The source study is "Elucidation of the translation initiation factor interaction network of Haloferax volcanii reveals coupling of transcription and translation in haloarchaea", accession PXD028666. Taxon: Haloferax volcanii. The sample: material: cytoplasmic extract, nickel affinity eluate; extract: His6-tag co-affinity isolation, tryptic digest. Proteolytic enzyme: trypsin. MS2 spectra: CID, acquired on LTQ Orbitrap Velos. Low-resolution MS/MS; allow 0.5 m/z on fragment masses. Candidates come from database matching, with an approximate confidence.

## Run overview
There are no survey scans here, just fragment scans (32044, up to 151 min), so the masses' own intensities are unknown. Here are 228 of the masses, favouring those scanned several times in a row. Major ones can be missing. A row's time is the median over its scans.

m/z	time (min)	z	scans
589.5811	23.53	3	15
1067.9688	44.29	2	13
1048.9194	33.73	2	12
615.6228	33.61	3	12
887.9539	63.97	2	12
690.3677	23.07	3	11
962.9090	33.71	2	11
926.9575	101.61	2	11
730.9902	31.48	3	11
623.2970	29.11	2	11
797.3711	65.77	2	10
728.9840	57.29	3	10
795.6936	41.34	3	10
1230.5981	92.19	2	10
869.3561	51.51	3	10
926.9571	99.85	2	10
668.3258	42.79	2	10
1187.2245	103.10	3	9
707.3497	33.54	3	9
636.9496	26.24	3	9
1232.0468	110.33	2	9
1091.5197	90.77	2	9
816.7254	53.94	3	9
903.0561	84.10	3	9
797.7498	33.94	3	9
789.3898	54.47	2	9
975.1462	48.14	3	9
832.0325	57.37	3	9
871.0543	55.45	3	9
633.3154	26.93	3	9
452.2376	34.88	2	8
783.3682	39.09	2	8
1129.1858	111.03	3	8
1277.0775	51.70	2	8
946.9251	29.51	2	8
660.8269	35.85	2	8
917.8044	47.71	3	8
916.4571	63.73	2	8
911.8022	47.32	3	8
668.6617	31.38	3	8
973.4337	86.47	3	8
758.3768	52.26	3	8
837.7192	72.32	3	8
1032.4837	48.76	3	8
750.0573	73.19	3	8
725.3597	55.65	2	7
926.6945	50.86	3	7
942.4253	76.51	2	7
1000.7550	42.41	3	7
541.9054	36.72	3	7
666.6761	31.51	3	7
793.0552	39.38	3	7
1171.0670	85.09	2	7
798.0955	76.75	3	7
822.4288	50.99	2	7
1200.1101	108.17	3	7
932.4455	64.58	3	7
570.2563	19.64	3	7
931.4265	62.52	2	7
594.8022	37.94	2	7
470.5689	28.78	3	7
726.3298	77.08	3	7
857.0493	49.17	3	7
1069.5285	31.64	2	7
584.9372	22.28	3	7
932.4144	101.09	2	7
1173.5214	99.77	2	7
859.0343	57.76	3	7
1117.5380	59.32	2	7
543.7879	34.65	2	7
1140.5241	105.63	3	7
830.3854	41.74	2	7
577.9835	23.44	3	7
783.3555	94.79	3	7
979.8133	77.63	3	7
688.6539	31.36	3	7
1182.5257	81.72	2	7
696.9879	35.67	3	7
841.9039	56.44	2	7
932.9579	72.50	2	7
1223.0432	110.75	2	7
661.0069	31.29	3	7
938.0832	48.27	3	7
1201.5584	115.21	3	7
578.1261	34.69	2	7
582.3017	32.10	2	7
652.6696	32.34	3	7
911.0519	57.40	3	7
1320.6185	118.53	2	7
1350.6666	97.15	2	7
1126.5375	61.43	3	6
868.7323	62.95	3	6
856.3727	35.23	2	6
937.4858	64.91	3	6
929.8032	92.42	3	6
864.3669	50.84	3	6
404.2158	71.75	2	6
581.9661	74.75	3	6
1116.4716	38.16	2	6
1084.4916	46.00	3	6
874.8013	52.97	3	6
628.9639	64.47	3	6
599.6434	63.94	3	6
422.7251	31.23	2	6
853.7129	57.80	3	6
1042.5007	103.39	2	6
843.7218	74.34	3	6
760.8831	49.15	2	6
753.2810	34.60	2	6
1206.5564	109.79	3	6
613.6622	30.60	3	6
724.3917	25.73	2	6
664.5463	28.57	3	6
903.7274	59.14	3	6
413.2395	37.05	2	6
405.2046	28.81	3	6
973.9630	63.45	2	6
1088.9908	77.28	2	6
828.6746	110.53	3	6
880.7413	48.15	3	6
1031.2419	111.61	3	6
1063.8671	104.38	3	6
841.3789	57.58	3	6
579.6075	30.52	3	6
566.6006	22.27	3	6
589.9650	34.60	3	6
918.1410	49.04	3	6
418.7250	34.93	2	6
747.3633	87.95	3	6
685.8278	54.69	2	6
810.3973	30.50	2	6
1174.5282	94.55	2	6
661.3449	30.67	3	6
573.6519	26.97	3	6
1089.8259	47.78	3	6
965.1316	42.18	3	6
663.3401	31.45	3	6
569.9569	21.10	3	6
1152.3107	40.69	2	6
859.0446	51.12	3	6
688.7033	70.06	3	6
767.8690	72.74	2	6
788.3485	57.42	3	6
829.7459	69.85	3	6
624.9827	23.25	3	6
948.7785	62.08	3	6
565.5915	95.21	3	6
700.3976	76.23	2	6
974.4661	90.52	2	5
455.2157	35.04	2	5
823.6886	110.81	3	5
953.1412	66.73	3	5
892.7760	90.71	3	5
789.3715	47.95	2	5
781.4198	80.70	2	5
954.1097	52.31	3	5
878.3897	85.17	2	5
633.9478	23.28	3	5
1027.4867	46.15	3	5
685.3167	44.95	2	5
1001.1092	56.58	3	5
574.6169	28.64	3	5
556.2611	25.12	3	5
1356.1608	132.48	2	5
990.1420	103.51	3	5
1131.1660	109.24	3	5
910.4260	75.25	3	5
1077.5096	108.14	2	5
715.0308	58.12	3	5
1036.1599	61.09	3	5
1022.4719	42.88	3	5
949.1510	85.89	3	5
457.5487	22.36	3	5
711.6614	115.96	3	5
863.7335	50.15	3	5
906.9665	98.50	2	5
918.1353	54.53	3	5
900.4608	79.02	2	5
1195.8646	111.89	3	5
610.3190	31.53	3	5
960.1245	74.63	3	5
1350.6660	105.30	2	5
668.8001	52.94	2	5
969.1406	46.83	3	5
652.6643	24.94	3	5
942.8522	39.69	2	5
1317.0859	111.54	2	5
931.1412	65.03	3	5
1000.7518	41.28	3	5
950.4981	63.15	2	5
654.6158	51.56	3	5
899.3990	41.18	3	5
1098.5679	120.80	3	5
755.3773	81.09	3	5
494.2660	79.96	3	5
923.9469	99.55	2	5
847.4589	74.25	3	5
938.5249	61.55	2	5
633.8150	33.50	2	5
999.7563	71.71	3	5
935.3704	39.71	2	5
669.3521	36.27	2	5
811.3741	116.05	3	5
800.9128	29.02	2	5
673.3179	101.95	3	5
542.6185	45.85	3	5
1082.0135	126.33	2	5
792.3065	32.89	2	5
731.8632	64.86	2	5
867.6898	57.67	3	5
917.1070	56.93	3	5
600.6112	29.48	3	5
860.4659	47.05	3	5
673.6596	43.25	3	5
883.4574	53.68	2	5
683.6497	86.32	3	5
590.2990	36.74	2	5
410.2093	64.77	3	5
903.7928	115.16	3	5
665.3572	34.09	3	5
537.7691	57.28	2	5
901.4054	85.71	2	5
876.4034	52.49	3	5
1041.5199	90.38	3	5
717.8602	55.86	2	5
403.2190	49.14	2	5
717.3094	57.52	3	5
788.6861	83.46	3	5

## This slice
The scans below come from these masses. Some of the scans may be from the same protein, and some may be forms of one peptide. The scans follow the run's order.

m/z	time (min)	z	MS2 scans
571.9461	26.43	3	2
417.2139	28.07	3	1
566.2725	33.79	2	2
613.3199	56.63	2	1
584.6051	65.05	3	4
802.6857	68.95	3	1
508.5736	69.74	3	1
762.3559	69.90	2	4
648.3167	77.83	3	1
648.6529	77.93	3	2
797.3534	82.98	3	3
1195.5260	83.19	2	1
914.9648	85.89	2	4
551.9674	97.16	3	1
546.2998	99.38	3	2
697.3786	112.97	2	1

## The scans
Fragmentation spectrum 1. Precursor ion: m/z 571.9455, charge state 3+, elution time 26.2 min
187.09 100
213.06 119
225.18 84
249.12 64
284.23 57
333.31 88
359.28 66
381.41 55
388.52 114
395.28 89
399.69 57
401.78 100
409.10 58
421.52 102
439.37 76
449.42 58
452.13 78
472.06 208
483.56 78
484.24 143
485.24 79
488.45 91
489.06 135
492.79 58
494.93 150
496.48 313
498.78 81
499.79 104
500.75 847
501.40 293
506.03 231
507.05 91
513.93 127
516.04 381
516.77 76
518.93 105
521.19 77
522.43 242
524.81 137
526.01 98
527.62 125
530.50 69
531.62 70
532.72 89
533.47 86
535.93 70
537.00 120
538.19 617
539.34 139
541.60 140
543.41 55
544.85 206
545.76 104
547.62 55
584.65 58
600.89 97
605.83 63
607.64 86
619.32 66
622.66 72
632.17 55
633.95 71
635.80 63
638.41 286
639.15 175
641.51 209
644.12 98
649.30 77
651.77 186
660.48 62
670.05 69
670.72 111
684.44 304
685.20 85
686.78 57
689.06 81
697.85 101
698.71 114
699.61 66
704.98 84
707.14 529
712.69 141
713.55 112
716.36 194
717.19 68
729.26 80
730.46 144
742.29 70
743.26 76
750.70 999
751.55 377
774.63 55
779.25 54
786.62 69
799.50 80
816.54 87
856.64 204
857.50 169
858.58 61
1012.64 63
Annotation: 213.06 is y2 +HG, 484.24 is y5 +AEA, 684.44 is y7 +LS, 799.50 is y8 +D, 856.64 is y9 +G, 492.79 is y10²⁺ +K, 638.41 is y12²⁺ +YQ, 707.14 is y13²⁺ +H, 750.70 is y14²⁺ +S, 500.75 is y14³⁺, 439.37 is b4, 730.46 is b6 +YQ, 516.04 is b9²⁺ +KGD, 651.77 is b12²⁺ +LSA, 395.28 is y4-H2O
Likeliest peptide: TLSHYQKGDLSAEAHG
Match confidence: 99%
Next best: none close

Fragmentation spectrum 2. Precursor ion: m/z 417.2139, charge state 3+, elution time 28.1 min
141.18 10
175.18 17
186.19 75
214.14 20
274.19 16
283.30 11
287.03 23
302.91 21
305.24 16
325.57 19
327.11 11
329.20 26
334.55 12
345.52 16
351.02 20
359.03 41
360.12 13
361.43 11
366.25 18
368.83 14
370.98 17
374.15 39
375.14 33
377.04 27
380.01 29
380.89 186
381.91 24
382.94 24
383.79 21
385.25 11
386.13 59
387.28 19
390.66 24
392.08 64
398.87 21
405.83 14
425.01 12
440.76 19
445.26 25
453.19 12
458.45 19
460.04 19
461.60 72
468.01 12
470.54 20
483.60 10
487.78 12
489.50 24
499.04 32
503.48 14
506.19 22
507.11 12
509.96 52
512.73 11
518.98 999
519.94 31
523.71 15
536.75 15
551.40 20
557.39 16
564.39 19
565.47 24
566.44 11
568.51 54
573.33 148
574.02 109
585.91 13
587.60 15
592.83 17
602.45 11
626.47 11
Annotation: 518.98 is y8²⁺, 568.51 is y9²⁺ +V, 214.14 is b2 +NV, 329.20 is b3 +D, 186.19 is a2
Likeliest peptide: NVDEARQYVR
Match confidence: 99%
Next best: none close

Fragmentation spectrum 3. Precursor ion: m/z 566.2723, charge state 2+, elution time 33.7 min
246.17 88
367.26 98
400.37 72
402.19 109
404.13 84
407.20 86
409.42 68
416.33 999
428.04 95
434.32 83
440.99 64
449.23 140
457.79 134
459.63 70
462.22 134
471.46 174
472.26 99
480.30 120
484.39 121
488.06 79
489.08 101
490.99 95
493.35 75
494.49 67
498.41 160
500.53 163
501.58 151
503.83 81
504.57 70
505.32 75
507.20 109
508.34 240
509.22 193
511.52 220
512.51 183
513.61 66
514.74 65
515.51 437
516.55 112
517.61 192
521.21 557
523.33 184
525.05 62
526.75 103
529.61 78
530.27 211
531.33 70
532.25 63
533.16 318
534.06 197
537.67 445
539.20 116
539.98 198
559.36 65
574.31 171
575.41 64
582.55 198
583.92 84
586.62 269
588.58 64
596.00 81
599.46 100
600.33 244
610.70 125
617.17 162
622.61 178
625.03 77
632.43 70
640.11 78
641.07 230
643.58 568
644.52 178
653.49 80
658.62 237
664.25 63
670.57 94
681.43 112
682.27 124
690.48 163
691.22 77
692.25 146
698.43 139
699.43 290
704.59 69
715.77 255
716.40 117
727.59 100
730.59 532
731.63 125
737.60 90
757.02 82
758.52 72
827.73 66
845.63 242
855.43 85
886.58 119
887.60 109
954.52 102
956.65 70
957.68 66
Annotation: 246.17 is y2 +AR, 416.33 is y4 +GL, 515.51 is y5 +V, 586.62 is y6 +A, 643.58 is y7 +G, 730.59 is y8 +S, 845.63 is y9 +D, 402.19 is b4, 716.40 is b8, 886.58 is b10 +GL, 498.41 is y5-NH3, 600.33 is b7-NH3, 698.43 is b8-H2O, 699.43 is b8-NH3, 516.55 is y5+i, 644.52 is y7+i, 731.63 is y8+i
Likeliest peptide: DGNDSGAVGLAR
Match confidence: 99%
Next best: none close

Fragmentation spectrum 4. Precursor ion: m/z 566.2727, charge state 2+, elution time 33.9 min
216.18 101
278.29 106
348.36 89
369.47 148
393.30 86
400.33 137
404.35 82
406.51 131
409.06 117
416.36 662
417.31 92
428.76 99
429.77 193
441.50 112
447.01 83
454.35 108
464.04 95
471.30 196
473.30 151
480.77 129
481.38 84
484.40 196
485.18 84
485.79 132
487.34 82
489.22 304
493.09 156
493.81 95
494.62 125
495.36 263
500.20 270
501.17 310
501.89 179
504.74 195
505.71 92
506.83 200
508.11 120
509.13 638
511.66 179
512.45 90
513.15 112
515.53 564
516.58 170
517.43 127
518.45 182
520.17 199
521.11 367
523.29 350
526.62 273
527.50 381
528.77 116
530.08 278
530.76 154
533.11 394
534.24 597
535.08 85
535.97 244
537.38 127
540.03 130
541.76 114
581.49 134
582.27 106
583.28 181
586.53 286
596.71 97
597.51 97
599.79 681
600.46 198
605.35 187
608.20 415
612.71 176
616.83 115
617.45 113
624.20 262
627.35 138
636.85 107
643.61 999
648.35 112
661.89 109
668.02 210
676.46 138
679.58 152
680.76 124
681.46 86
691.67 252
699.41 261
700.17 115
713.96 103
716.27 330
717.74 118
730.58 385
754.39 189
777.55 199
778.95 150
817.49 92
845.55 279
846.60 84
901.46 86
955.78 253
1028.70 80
Same precursor as scan 3 and at about the same time. Recurring here: scan 3's b8, y4, y5, y6, y7, y8 and y9.
Annotation: 416.36 is y4, 515.53 is y5 +V, 586.53 is y6 +A, 643.61 is y7 +G, 730.58 is y8 +S, 845.55 is y9 +D, 509.13 is y11²⁺ +GN, 489.22 is b5, 617.45 is b7 +GA, 716.27 is b8 +V, 471.30 is b5-H2O, 699.41 is b8-NH3, 417.31 is y4+i, 516.58 is y5+i, 846.60 is y9+i
Likeliest peptide: DGNDSGAVGLAR
Match confidence: 99%
Next best: none close

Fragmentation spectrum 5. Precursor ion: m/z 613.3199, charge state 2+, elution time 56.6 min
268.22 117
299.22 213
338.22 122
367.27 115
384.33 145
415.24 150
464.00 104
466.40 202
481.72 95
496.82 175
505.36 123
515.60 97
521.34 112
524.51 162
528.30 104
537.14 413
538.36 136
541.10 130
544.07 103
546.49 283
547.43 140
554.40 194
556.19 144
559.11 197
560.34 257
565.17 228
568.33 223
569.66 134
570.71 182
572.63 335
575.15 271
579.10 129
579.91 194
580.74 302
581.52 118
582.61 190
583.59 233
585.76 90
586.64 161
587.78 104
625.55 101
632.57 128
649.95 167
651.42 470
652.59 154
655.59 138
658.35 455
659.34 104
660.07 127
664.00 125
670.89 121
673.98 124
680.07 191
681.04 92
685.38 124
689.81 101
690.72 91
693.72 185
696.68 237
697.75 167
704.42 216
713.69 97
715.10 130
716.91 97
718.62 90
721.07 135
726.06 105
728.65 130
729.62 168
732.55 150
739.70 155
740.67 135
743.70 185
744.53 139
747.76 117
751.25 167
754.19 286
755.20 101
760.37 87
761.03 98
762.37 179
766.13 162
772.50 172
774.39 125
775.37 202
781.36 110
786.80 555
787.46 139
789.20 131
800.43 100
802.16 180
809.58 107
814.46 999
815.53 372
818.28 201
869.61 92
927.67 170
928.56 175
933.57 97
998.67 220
Annotation: 338.22 is y2 +YR, 466.40 is y4 +GA, 537.14 is y5 +A, 651.42 is y6 +N, 814.46 is y7 +Y, 927.67 is y8 +I, 998.67 is y9 +A, 299.22 is b4, 760.37 is b8, 384.33 is a5, 652.59 is y6+i, 815.53 is y7+i
Likeliest peptide: AGVAIYNAGAYR
Match confidence: 99%
Next best: none close

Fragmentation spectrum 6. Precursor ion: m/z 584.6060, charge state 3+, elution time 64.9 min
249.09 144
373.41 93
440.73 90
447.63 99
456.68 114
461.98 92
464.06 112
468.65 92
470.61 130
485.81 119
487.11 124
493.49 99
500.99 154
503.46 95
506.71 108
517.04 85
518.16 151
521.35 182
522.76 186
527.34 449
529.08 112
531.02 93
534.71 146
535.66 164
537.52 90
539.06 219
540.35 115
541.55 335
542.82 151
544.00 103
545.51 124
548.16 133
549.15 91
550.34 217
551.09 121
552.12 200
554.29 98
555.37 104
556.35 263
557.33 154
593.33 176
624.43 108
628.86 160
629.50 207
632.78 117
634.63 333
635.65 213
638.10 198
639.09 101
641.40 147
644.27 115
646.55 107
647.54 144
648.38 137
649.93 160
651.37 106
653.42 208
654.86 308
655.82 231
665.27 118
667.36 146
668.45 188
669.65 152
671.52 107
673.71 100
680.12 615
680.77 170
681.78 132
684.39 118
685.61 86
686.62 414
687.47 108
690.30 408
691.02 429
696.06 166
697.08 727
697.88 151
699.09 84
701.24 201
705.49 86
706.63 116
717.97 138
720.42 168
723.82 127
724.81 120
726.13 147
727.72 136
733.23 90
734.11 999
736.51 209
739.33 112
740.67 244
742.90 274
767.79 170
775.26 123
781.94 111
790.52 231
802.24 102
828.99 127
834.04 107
Annotation: 654.86 is y11²⁺, 690.30 is y12²⁺ +A, 734.11 is y13²⁺ +S, 790.52 is y14²⁺ +L, 527.34 is y14³⁺, 644.27 is b7, 542.82 is b11²⁺
Likeliest peptide: GDLSAEAHGFVENSYR
Match confidence: 55%
Next best: none close

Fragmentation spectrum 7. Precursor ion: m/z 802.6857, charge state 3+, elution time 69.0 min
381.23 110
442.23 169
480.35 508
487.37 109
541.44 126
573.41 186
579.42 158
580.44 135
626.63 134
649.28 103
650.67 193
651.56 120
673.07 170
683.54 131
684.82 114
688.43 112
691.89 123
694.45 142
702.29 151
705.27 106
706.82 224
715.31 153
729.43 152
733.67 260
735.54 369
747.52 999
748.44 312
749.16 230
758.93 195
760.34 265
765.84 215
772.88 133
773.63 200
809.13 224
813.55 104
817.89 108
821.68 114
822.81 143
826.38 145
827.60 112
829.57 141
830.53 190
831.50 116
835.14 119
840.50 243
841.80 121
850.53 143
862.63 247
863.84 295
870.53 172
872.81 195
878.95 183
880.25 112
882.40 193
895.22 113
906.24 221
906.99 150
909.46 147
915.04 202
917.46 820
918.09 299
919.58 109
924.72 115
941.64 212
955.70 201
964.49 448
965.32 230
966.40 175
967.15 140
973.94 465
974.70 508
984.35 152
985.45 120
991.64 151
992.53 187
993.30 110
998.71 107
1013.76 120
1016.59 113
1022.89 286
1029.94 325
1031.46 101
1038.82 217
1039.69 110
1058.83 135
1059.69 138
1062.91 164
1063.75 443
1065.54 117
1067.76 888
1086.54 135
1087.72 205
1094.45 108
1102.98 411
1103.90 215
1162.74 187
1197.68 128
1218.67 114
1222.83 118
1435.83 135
Annotation: 381.23 is y3 +M[+15.9949]SK, 480.35 is y4 +V, 579.42 is y5 +V, 747.52 is y7 +PA, 917.46 is y16²⁺, 973.94 is y17²⁺ +I, 1102.98 is y20²⁺ +AGE, 735.54 is y20³⁺, 830.53 is b15²⁺, 878.95 is b16²⁺ +P, 1013.76 is b19²⁺ +AVV, 748.44 is y7+i
Likeliest peptide: DSAGEIAEDHFEEDNPAVVM[+15.9949]SK
Match confidence: 99%
Next best: none close

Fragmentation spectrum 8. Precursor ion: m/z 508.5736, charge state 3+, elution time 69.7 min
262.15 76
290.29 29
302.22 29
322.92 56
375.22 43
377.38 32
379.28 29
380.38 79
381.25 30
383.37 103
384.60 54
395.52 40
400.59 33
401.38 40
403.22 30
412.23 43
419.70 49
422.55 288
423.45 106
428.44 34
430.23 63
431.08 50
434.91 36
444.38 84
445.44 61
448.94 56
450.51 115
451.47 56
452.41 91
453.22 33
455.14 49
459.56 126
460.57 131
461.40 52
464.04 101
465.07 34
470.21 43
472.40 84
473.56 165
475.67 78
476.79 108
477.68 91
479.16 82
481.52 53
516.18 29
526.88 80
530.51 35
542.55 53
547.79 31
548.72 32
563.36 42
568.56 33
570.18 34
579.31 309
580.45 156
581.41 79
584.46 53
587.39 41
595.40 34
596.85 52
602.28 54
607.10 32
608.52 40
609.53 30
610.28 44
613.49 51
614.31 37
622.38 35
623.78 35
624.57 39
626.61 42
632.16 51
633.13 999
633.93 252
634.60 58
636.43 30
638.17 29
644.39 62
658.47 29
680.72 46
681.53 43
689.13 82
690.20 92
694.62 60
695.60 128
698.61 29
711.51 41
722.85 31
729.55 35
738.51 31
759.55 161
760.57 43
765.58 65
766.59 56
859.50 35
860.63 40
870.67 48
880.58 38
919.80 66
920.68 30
Annotation: 377.38 is y3 +VMK, 579.31 is y5 +SD, 383.37 is y6²⁺ +W, 880.58 is y7 +D, 526.88 is y9²⁺ +GD, 472.40 is b4, 644.39 is b6 +GD, 759.55 is b7 +D, 473.56 is b8²⁺ +W, 444.38 is a4, 580.45 is y5+i, 760.57 is b7+i
Likeliest peptide: TKELGDDWSDVMK
Match confidence: 99%
Next best: none close

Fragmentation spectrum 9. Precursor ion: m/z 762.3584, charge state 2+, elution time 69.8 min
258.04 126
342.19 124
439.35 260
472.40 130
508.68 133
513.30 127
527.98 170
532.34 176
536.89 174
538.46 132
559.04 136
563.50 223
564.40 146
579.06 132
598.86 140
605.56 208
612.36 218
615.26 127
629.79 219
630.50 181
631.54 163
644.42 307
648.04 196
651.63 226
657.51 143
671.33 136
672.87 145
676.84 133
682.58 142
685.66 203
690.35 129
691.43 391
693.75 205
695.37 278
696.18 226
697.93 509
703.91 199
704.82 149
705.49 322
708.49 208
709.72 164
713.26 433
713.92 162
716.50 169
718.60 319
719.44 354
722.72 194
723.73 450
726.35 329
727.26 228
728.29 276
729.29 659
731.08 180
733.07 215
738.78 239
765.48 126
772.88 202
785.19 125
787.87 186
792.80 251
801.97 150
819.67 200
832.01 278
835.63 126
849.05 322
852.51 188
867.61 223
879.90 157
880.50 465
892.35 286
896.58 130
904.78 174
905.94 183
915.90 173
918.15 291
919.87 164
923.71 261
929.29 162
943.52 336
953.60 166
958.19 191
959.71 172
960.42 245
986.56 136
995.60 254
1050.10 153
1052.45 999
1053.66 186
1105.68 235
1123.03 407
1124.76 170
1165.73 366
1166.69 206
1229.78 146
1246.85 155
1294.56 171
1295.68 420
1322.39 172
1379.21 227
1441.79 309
The same neutral mass as scan 8, at another charge and at about the same time. The peaks in common include scan 8's b4, b6 and y7.
Annotation: 765.48 is y6, 880.50 is y7 +D, 995.60 is y8 +D, 1052.45 is y9 +G, 1165.73 is y10 +L, 1294.56 is y11 +E, 648.04 is y11²⁺, 472.40 is b4, 644.42 is b6 +GD, 342.19 is b3-NH3, 1166.69 is y10+i
Likeliest peptide: TKELGDDWSDVMK
Match confidence: 90%
Next best: none close

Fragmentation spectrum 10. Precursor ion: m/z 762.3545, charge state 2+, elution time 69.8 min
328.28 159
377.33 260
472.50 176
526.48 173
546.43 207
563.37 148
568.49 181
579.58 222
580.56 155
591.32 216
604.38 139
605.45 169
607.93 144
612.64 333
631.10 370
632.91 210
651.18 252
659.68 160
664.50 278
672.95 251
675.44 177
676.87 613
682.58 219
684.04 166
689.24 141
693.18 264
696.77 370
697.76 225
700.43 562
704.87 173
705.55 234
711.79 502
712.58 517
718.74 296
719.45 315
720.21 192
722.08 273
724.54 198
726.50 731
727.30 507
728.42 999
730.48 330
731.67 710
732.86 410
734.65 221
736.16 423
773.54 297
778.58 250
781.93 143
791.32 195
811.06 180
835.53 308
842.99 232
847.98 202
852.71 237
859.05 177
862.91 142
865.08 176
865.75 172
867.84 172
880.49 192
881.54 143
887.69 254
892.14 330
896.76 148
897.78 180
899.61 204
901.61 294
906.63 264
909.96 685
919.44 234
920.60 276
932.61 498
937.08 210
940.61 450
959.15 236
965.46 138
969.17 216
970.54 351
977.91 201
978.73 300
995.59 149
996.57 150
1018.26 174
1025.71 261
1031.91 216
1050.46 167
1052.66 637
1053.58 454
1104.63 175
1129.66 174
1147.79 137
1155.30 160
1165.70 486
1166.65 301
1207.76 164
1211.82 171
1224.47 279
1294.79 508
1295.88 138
The same neutral mass as scan 8, at another charge and at about the same time. Recurring here: that scan's b4, y3, y5 and y7.
Annotation: 377.33 is y3 +VMK, 579.58 is y5 +SD, 880.49 is y7 +DW, 995.59 is y8 +D, 1052.66 is y9 +G, 1165.70 is y10 +L, 1294.79 is y11 +E, 472.50 is b4, 1129.66 is b10-H2O, 1053.58 is y9+i, 1166.65 is y10+i, 1295.88 is y11+i
Likeliest peptide: TKELGDDWSDVMK
Match confidence: 90%
Next best: none close

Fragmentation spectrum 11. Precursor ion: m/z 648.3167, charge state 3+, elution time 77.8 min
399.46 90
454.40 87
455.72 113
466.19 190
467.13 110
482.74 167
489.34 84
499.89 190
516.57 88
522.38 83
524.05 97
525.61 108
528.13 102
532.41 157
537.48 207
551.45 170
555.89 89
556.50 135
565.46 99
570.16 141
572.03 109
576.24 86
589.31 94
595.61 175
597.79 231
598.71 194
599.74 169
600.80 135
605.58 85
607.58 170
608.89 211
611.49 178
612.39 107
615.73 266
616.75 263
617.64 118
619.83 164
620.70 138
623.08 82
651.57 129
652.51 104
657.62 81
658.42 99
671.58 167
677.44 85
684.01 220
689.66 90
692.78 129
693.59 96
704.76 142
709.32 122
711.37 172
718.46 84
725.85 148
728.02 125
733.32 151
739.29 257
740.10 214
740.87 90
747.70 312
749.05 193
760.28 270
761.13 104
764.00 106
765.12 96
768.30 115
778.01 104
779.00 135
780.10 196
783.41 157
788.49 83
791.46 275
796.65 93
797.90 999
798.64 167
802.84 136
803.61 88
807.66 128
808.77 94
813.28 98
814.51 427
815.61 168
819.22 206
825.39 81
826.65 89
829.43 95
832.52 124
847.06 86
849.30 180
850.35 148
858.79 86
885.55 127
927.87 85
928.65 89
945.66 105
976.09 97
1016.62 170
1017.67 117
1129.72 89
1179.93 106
Compared with scan 5, this peptide measures about 717.30 Da heavier. Shared peaks include scan 5's y4, y5 and y7. Moved by the same mass: scan 5's b4 to 1016.62 (b10 here).
Annotation: 466.19 is y4, 537.48 is y5 +A, 814.51 is y7 +YN, 747.70 is y14²⁺, 849.30 is y16²⁺ +DS, 718.46 is b6, 945.66 is b9 +AGV, 1016.62 is b10 +A, 1129.72 is b11 +I, 565.46 is b11²⁺, 499.89 is y9²⁺ or b10-H2O²⁺, 815.61 is y7+i, 1017.67 is b10+i
Likeliest peptide: MDDSLRAGVAIYNAGAYR
Match confidence: 95%
Next best: none close

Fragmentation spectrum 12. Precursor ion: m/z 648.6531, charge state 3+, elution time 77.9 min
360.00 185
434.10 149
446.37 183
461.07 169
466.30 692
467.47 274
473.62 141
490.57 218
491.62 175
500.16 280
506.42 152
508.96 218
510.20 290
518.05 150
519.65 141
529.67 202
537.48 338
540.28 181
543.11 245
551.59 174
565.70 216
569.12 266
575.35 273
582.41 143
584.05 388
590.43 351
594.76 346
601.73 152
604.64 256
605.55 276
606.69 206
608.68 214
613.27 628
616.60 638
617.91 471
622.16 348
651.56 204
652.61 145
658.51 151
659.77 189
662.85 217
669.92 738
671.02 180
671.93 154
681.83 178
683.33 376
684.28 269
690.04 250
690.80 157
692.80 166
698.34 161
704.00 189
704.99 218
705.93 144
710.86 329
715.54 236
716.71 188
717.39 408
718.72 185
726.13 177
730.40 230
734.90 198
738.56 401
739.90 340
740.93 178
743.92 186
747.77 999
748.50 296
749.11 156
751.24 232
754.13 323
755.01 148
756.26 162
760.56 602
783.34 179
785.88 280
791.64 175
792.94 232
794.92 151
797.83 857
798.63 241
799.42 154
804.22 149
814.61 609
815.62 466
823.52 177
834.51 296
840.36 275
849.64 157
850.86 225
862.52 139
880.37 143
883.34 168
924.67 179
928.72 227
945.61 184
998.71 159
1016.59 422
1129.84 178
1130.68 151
Annotation: 466.30 is y4, 537.48 is y5 +A, 651.56 is y6 +N, 814.61 is y7 +Y, 998.71 is y9 +AI, 613.27 is y12²⁺ +AGV, 791.64 is y15²⁺ +SLR, 360.00 is b6²⁺, 945.61 is b9 +AGV, 473.62 is b9²⁺, 1016.59 is b10 +A, 508.96 is b10²⁺, 565.70 is b11²⁺ +I, 704.00 is b13²⁺ +YN, 500.16 is y9²⁺ or b10-H2O²⁺, 467.47 is y4+i
Likeliest peptide: MDDSLRAGVAIYNAGAYR picked at isotope +1
Match confidence: 90%
Next best: none close

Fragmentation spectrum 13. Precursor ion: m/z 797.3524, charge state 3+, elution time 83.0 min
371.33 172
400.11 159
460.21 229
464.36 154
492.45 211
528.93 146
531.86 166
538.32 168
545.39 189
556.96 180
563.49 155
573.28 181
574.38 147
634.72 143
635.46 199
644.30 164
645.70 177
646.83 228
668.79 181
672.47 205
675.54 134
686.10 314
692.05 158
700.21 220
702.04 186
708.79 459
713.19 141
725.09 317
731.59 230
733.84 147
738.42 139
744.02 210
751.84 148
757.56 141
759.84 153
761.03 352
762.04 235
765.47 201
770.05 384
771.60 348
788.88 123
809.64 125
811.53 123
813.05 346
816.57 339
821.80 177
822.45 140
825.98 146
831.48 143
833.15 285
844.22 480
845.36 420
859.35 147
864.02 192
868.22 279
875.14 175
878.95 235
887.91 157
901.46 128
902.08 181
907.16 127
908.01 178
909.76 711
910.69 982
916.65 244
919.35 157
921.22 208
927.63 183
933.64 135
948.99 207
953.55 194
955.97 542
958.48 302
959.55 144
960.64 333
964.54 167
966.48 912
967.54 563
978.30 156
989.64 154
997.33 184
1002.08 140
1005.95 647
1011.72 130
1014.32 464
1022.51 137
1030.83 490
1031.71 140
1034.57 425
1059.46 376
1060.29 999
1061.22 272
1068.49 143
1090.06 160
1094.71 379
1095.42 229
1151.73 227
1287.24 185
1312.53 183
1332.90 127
Against scan 7, this peptide measures about 16.00 Da lighter. Recurring here: scan 7's b16²⁺. Moved by the same mass, divided by the ion's charge: scan 7's y4 to 464.36, y5 to 563.49, y7 to 731.59, y16²⁺ to 909.76, y20²⁺ to 1094.71.
Annotation: 464.36 is y4, 563.49 is y5 +V, 731.59 is y7 +PA, 960.64 is y9 +DN, 751.84 is y13²⁺, 809.64 is y14²⁺ +D, 909.76 is y16²⁺ +AE, 1030.83 is y18²⁺ +EI, 1059.46 is y19²⁺ +G, 1094.71 is y20²⁺ +A, 460.21 is b5, 573.28 is b6 +I, 644.30 is b7 +A, 878.95 is b16²⁺
Likeliest peptide: DSAGEIAEDHFEEDNPAVVMSK
Match confidence: 99%
Next best: none close

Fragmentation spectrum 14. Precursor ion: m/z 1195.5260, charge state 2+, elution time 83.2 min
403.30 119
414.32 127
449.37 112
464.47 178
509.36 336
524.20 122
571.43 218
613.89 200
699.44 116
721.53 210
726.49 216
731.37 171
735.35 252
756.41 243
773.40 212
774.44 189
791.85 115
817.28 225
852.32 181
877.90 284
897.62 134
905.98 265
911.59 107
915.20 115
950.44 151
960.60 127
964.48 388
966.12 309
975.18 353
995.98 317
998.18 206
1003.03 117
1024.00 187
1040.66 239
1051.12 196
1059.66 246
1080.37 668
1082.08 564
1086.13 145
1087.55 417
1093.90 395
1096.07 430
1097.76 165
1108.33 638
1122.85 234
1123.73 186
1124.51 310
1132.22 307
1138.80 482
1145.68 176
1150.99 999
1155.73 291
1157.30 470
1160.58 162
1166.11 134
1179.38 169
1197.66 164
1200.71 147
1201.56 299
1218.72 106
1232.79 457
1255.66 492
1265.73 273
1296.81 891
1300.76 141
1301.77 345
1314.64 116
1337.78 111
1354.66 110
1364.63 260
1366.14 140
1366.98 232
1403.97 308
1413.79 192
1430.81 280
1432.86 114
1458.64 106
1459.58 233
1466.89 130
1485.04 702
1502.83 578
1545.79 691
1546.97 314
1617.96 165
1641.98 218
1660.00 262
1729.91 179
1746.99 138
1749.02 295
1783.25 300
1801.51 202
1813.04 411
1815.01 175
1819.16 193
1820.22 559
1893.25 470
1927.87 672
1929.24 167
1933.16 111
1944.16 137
The same neutral mass as scan 13, in a different charge state and at about the same time. Recurring here: scan 13's y4, y7 and y9.
Annotation: 464.47 is y4, 731.37 is y7 +PAV, 960.60 is y9 +DN, 1218.72 is y11 +EE, 1502.83 is y13 +HF, 1617.96 is y14 +D, 1746.99 is y15 +E, 966.12 is y17²⁺ +IA, 773.40 is b8, 1301.77 is b12, 1430.81 is b13 +E, 1545.79 is b14 +D, 1122.85 is b21²⁺, 1200.71 is y11-H2O, 1729.91 is y15-NH3, 1546.97 is b14+i
Likeliest peptide: DSAGEIAEDHFEEDNPAVVMSK
Match confidence: 99%
Next best: none close

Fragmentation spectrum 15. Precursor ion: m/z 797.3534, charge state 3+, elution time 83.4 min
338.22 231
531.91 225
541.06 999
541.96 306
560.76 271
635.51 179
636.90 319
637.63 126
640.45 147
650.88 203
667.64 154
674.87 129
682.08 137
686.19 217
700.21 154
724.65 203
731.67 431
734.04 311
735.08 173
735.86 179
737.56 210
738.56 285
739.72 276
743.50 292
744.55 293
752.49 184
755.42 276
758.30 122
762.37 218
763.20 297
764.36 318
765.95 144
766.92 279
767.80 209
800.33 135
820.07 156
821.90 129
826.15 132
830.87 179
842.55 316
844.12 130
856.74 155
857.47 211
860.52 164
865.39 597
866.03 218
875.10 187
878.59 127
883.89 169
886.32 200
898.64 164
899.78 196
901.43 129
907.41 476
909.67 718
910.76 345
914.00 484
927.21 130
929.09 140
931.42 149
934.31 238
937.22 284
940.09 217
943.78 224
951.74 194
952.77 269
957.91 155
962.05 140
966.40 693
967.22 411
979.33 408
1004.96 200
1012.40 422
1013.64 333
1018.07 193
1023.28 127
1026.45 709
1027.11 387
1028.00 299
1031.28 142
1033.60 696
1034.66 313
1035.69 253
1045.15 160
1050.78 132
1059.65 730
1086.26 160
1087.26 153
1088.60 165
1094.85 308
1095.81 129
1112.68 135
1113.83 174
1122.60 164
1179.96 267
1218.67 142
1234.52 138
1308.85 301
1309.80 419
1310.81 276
The same neutral mass as scan 14, at another charge and at about the same time. Recurring here: that scan's b21²⁺, y7, y11 and y17²⁺.
Annotation: 731.67 is y7, 1218.67 is y11, 909.67 is y16²⁺, 966.40 is y17²⁺ +I, 1094.85 is y20²⁺ +AGE, 1122.60 is b21²⁺
Likeliest peptide: DSAGEIAEDHFEEDNPAVVMSK
Match confidence: 90%
Next best: none close

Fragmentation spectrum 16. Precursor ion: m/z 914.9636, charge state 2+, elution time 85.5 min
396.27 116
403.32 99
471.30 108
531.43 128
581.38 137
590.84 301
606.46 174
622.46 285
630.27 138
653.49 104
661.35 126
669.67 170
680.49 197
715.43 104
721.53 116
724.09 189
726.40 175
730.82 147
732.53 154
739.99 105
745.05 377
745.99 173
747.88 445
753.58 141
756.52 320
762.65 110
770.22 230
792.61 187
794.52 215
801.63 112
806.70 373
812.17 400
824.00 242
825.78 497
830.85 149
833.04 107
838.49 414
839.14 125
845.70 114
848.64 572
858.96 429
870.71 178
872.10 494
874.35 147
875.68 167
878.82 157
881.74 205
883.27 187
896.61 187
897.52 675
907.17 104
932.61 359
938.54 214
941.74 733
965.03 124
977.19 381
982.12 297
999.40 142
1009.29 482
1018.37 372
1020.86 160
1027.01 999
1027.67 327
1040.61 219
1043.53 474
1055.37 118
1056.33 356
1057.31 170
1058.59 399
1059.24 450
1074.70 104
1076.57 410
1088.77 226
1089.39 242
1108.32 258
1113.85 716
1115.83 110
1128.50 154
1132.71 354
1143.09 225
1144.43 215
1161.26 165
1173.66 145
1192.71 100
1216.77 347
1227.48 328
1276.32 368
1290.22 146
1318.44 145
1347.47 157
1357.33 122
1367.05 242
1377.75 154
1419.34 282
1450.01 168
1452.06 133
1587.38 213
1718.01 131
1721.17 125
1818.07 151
Annotation: none made
Likeliest peptide: unassigned

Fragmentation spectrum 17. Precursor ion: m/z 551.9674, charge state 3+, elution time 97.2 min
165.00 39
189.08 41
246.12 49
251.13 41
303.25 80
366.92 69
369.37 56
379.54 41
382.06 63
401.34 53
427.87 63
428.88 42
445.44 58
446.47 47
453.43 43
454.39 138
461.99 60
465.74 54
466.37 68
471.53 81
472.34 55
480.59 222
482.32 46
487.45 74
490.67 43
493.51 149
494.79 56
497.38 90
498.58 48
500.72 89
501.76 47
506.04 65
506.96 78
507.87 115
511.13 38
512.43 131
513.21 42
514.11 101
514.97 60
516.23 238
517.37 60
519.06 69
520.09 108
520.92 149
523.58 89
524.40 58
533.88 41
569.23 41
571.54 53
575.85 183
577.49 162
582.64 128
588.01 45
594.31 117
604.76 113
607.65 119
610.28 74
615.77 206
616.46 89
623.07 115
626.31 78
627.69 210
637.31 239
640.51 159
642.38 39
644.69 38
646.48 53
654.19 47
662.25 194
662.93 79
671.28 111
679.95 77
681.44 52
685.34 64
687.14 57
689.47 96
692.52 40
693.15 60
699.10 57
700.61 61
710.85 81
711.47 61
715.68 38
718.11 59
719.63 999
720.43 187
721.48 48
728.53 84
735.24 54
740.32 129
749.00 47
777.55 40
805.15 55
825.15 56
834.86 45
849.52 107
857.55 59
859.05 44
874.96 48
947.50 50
Annotation: 401.34 is y3 +IIR, 516.23 is y4 +D, 728.53 is y6 +LV, 497.38 is y8²⁺ +HK, 604.76 is y10²⁺ +LT, 662.25 is y11²⁺ +D, 719.63 is y12²⁺ +D, 627.69 is b11²⁺, 740.32 is b13²⁺ +II, 189.08 is a2, 517.37 is y4+i
Likeliest peptide: SEDDLTHKLVDIIR
Match confidence: 90%
Next best: none close

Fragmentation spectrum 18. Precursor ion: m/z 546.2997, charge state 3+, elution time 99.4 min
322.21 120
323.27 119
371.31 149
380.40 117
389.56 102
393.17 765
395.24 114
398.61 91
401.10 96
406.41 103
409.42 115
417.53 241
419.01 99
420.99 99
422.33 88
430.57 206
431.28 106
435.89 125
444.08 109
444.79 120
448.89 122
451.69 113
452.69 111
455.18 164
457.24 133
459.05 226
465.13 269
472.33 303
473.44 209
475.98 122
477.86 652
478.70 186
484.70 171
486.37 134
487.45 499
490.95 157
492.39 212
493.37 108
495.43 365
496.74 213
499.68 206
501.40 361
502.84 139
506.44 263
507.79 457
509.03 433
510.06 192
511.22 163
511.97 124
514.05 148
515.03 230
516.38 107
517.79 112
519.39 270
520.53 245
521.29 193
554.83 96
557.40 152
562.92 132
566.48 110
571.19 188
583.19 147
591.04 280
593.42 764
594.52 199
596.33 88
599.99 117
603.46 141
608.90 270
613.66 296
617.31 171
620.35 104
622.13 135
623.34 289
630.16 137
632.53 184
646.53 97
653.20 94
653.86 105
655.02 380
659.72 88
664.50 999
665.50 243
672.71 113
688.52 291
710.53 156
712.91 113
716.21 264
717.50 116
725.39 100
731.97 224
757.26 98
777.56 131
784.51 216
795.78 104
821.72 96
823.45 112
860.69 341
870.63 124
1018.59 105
Annotation: 322.21 is y2 +M[+15.9949]R, 393.17 is y3 +A, 506.44 is y4 +L, 593.42 is y5 +S, 664.50 is y6 +A, 777.56 is y7 +I, 389.56 is y7²⁺, 860.69 is b7, 487.45 is b8²⁺ +I, 566.48 is b10²⁺ +AS, 486.37 is b4-H2O, 594.52 is y5+i, 665.50 is y6+i
Likeliest peptide: SRIFINEIASLAM[+15.9949]R
Match confidence: 99%
Next best: none close

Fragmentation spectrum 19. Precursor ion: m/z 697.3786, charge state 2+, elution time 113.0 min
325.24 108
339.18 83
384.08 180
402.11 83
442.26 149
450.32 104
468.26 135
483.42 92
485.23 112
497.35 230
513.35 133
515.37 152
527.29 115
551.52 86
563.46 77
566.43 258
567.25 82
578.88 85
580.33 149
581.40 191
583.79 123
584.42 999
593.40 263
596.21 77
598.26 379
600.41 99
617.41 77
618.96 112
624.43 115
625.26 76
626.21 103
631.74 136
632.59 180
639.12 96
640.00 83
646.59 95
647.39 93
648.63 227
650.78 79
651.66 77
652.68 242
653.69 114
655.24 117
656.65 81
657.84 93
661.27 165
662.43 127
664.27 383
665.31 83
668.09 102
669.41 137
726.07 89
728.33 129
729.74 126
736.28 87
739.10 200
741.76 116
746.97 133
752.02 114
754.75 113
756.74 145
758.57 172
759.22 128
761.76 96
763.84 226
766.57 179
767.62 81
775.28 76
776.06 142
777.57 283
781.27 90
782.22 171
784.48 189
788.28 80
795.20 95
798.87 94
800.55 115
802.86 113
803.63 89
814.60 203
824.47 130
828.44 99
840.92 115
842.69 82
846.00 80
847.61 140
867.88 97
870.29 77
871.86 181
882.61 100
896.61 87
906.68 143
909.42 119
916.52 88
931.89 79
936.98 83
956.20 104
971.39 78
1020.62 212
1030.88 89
Against scan 18, this peptide measures about 243.13 Da lighter. The peaks in common include that scan's y5, y6 and y7. Shifted by that mass: that scan's b7 to 617.41 (b5 here).
Annotation: 593.40 is y5, 664.27 is y6 +A, 777.57 is y7 +I, 906.68 is y8 +E, 1020.62 is y9 +N, 617.41 is b5, 600.41 is b5-NH3, 665.31 is y6+i
Likeliest peptide: IFINEIASLAM[+15.9949]R
Match confidence: 90%
Next best: none close

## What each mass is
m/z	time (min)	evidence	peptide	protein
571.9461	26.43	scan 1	TLSHYQKGDLSAEAHG	rpo1N
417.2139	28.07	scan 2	NVDEARQYVR	a variant or close relative of rpo1N
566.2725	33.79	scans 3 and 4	DGNDSGAVGLAR	DUF309 domain-containing protein (A0A8T5CWL2)
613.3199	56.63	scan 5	AGVAIYNAGAYR	DUF309 domain-containing protein (A0A8T5CWL2)
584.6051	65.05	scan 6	GDLSAEAHGFVENSYR (uncertain)	rpo1N, if the peptide is right
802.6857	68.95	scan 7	DSAGEIAEDHFEEDNPAVVM[+15.9949]SK	rpo1N
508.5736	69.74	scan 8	TKELGDDWSDVMK	rpo1N
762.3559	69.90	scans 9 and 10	TKELGDDWSDVMK	rpo1N
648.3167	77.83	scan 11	MDDSLRAGVAIYNAGAYR	DUF309 domain-containing protein (A0A8T5CWL2)
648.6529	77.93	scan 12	MDDSLRAGVAIYNAGAYR picked at isotope +1	DUF309 domain-containing protein (A0A8T5CWL2)
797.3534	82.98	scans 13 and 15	DSAGEIAEDHFEEDNPAVVMSK	rpo1N
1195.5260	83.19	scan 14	DSAGEIAEDHFEEDNPAVVMSK	rpo1N
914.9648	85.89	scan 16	unknown	-
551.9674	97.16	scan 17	SEDDLTHKLVDIIR	rpo1N
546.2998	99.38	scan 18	SRIFINEIASLAM[+15.9949]R	rpo1N
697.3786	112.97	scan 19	IFINEIASLAM[+15.9949]R	rpo1N

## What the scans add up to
- Scans 1, 2, 7, 8, 9, 10, 13, 14, 15, 17, 18 and 19: 7 peptides of DNA-directed RNA polymerase subunit Rpo1N (rpo1N, A0A558GC89) or of its close relatives. Scan 6 may belong here too.
- Scans 3, 4, 5, 11 and 12: 3 peptides of DUF309 domain-containing protein (JK351_06975, A0A8T5CWL2). These scans cover residues 1-18 and 56-67 of its 203 residues.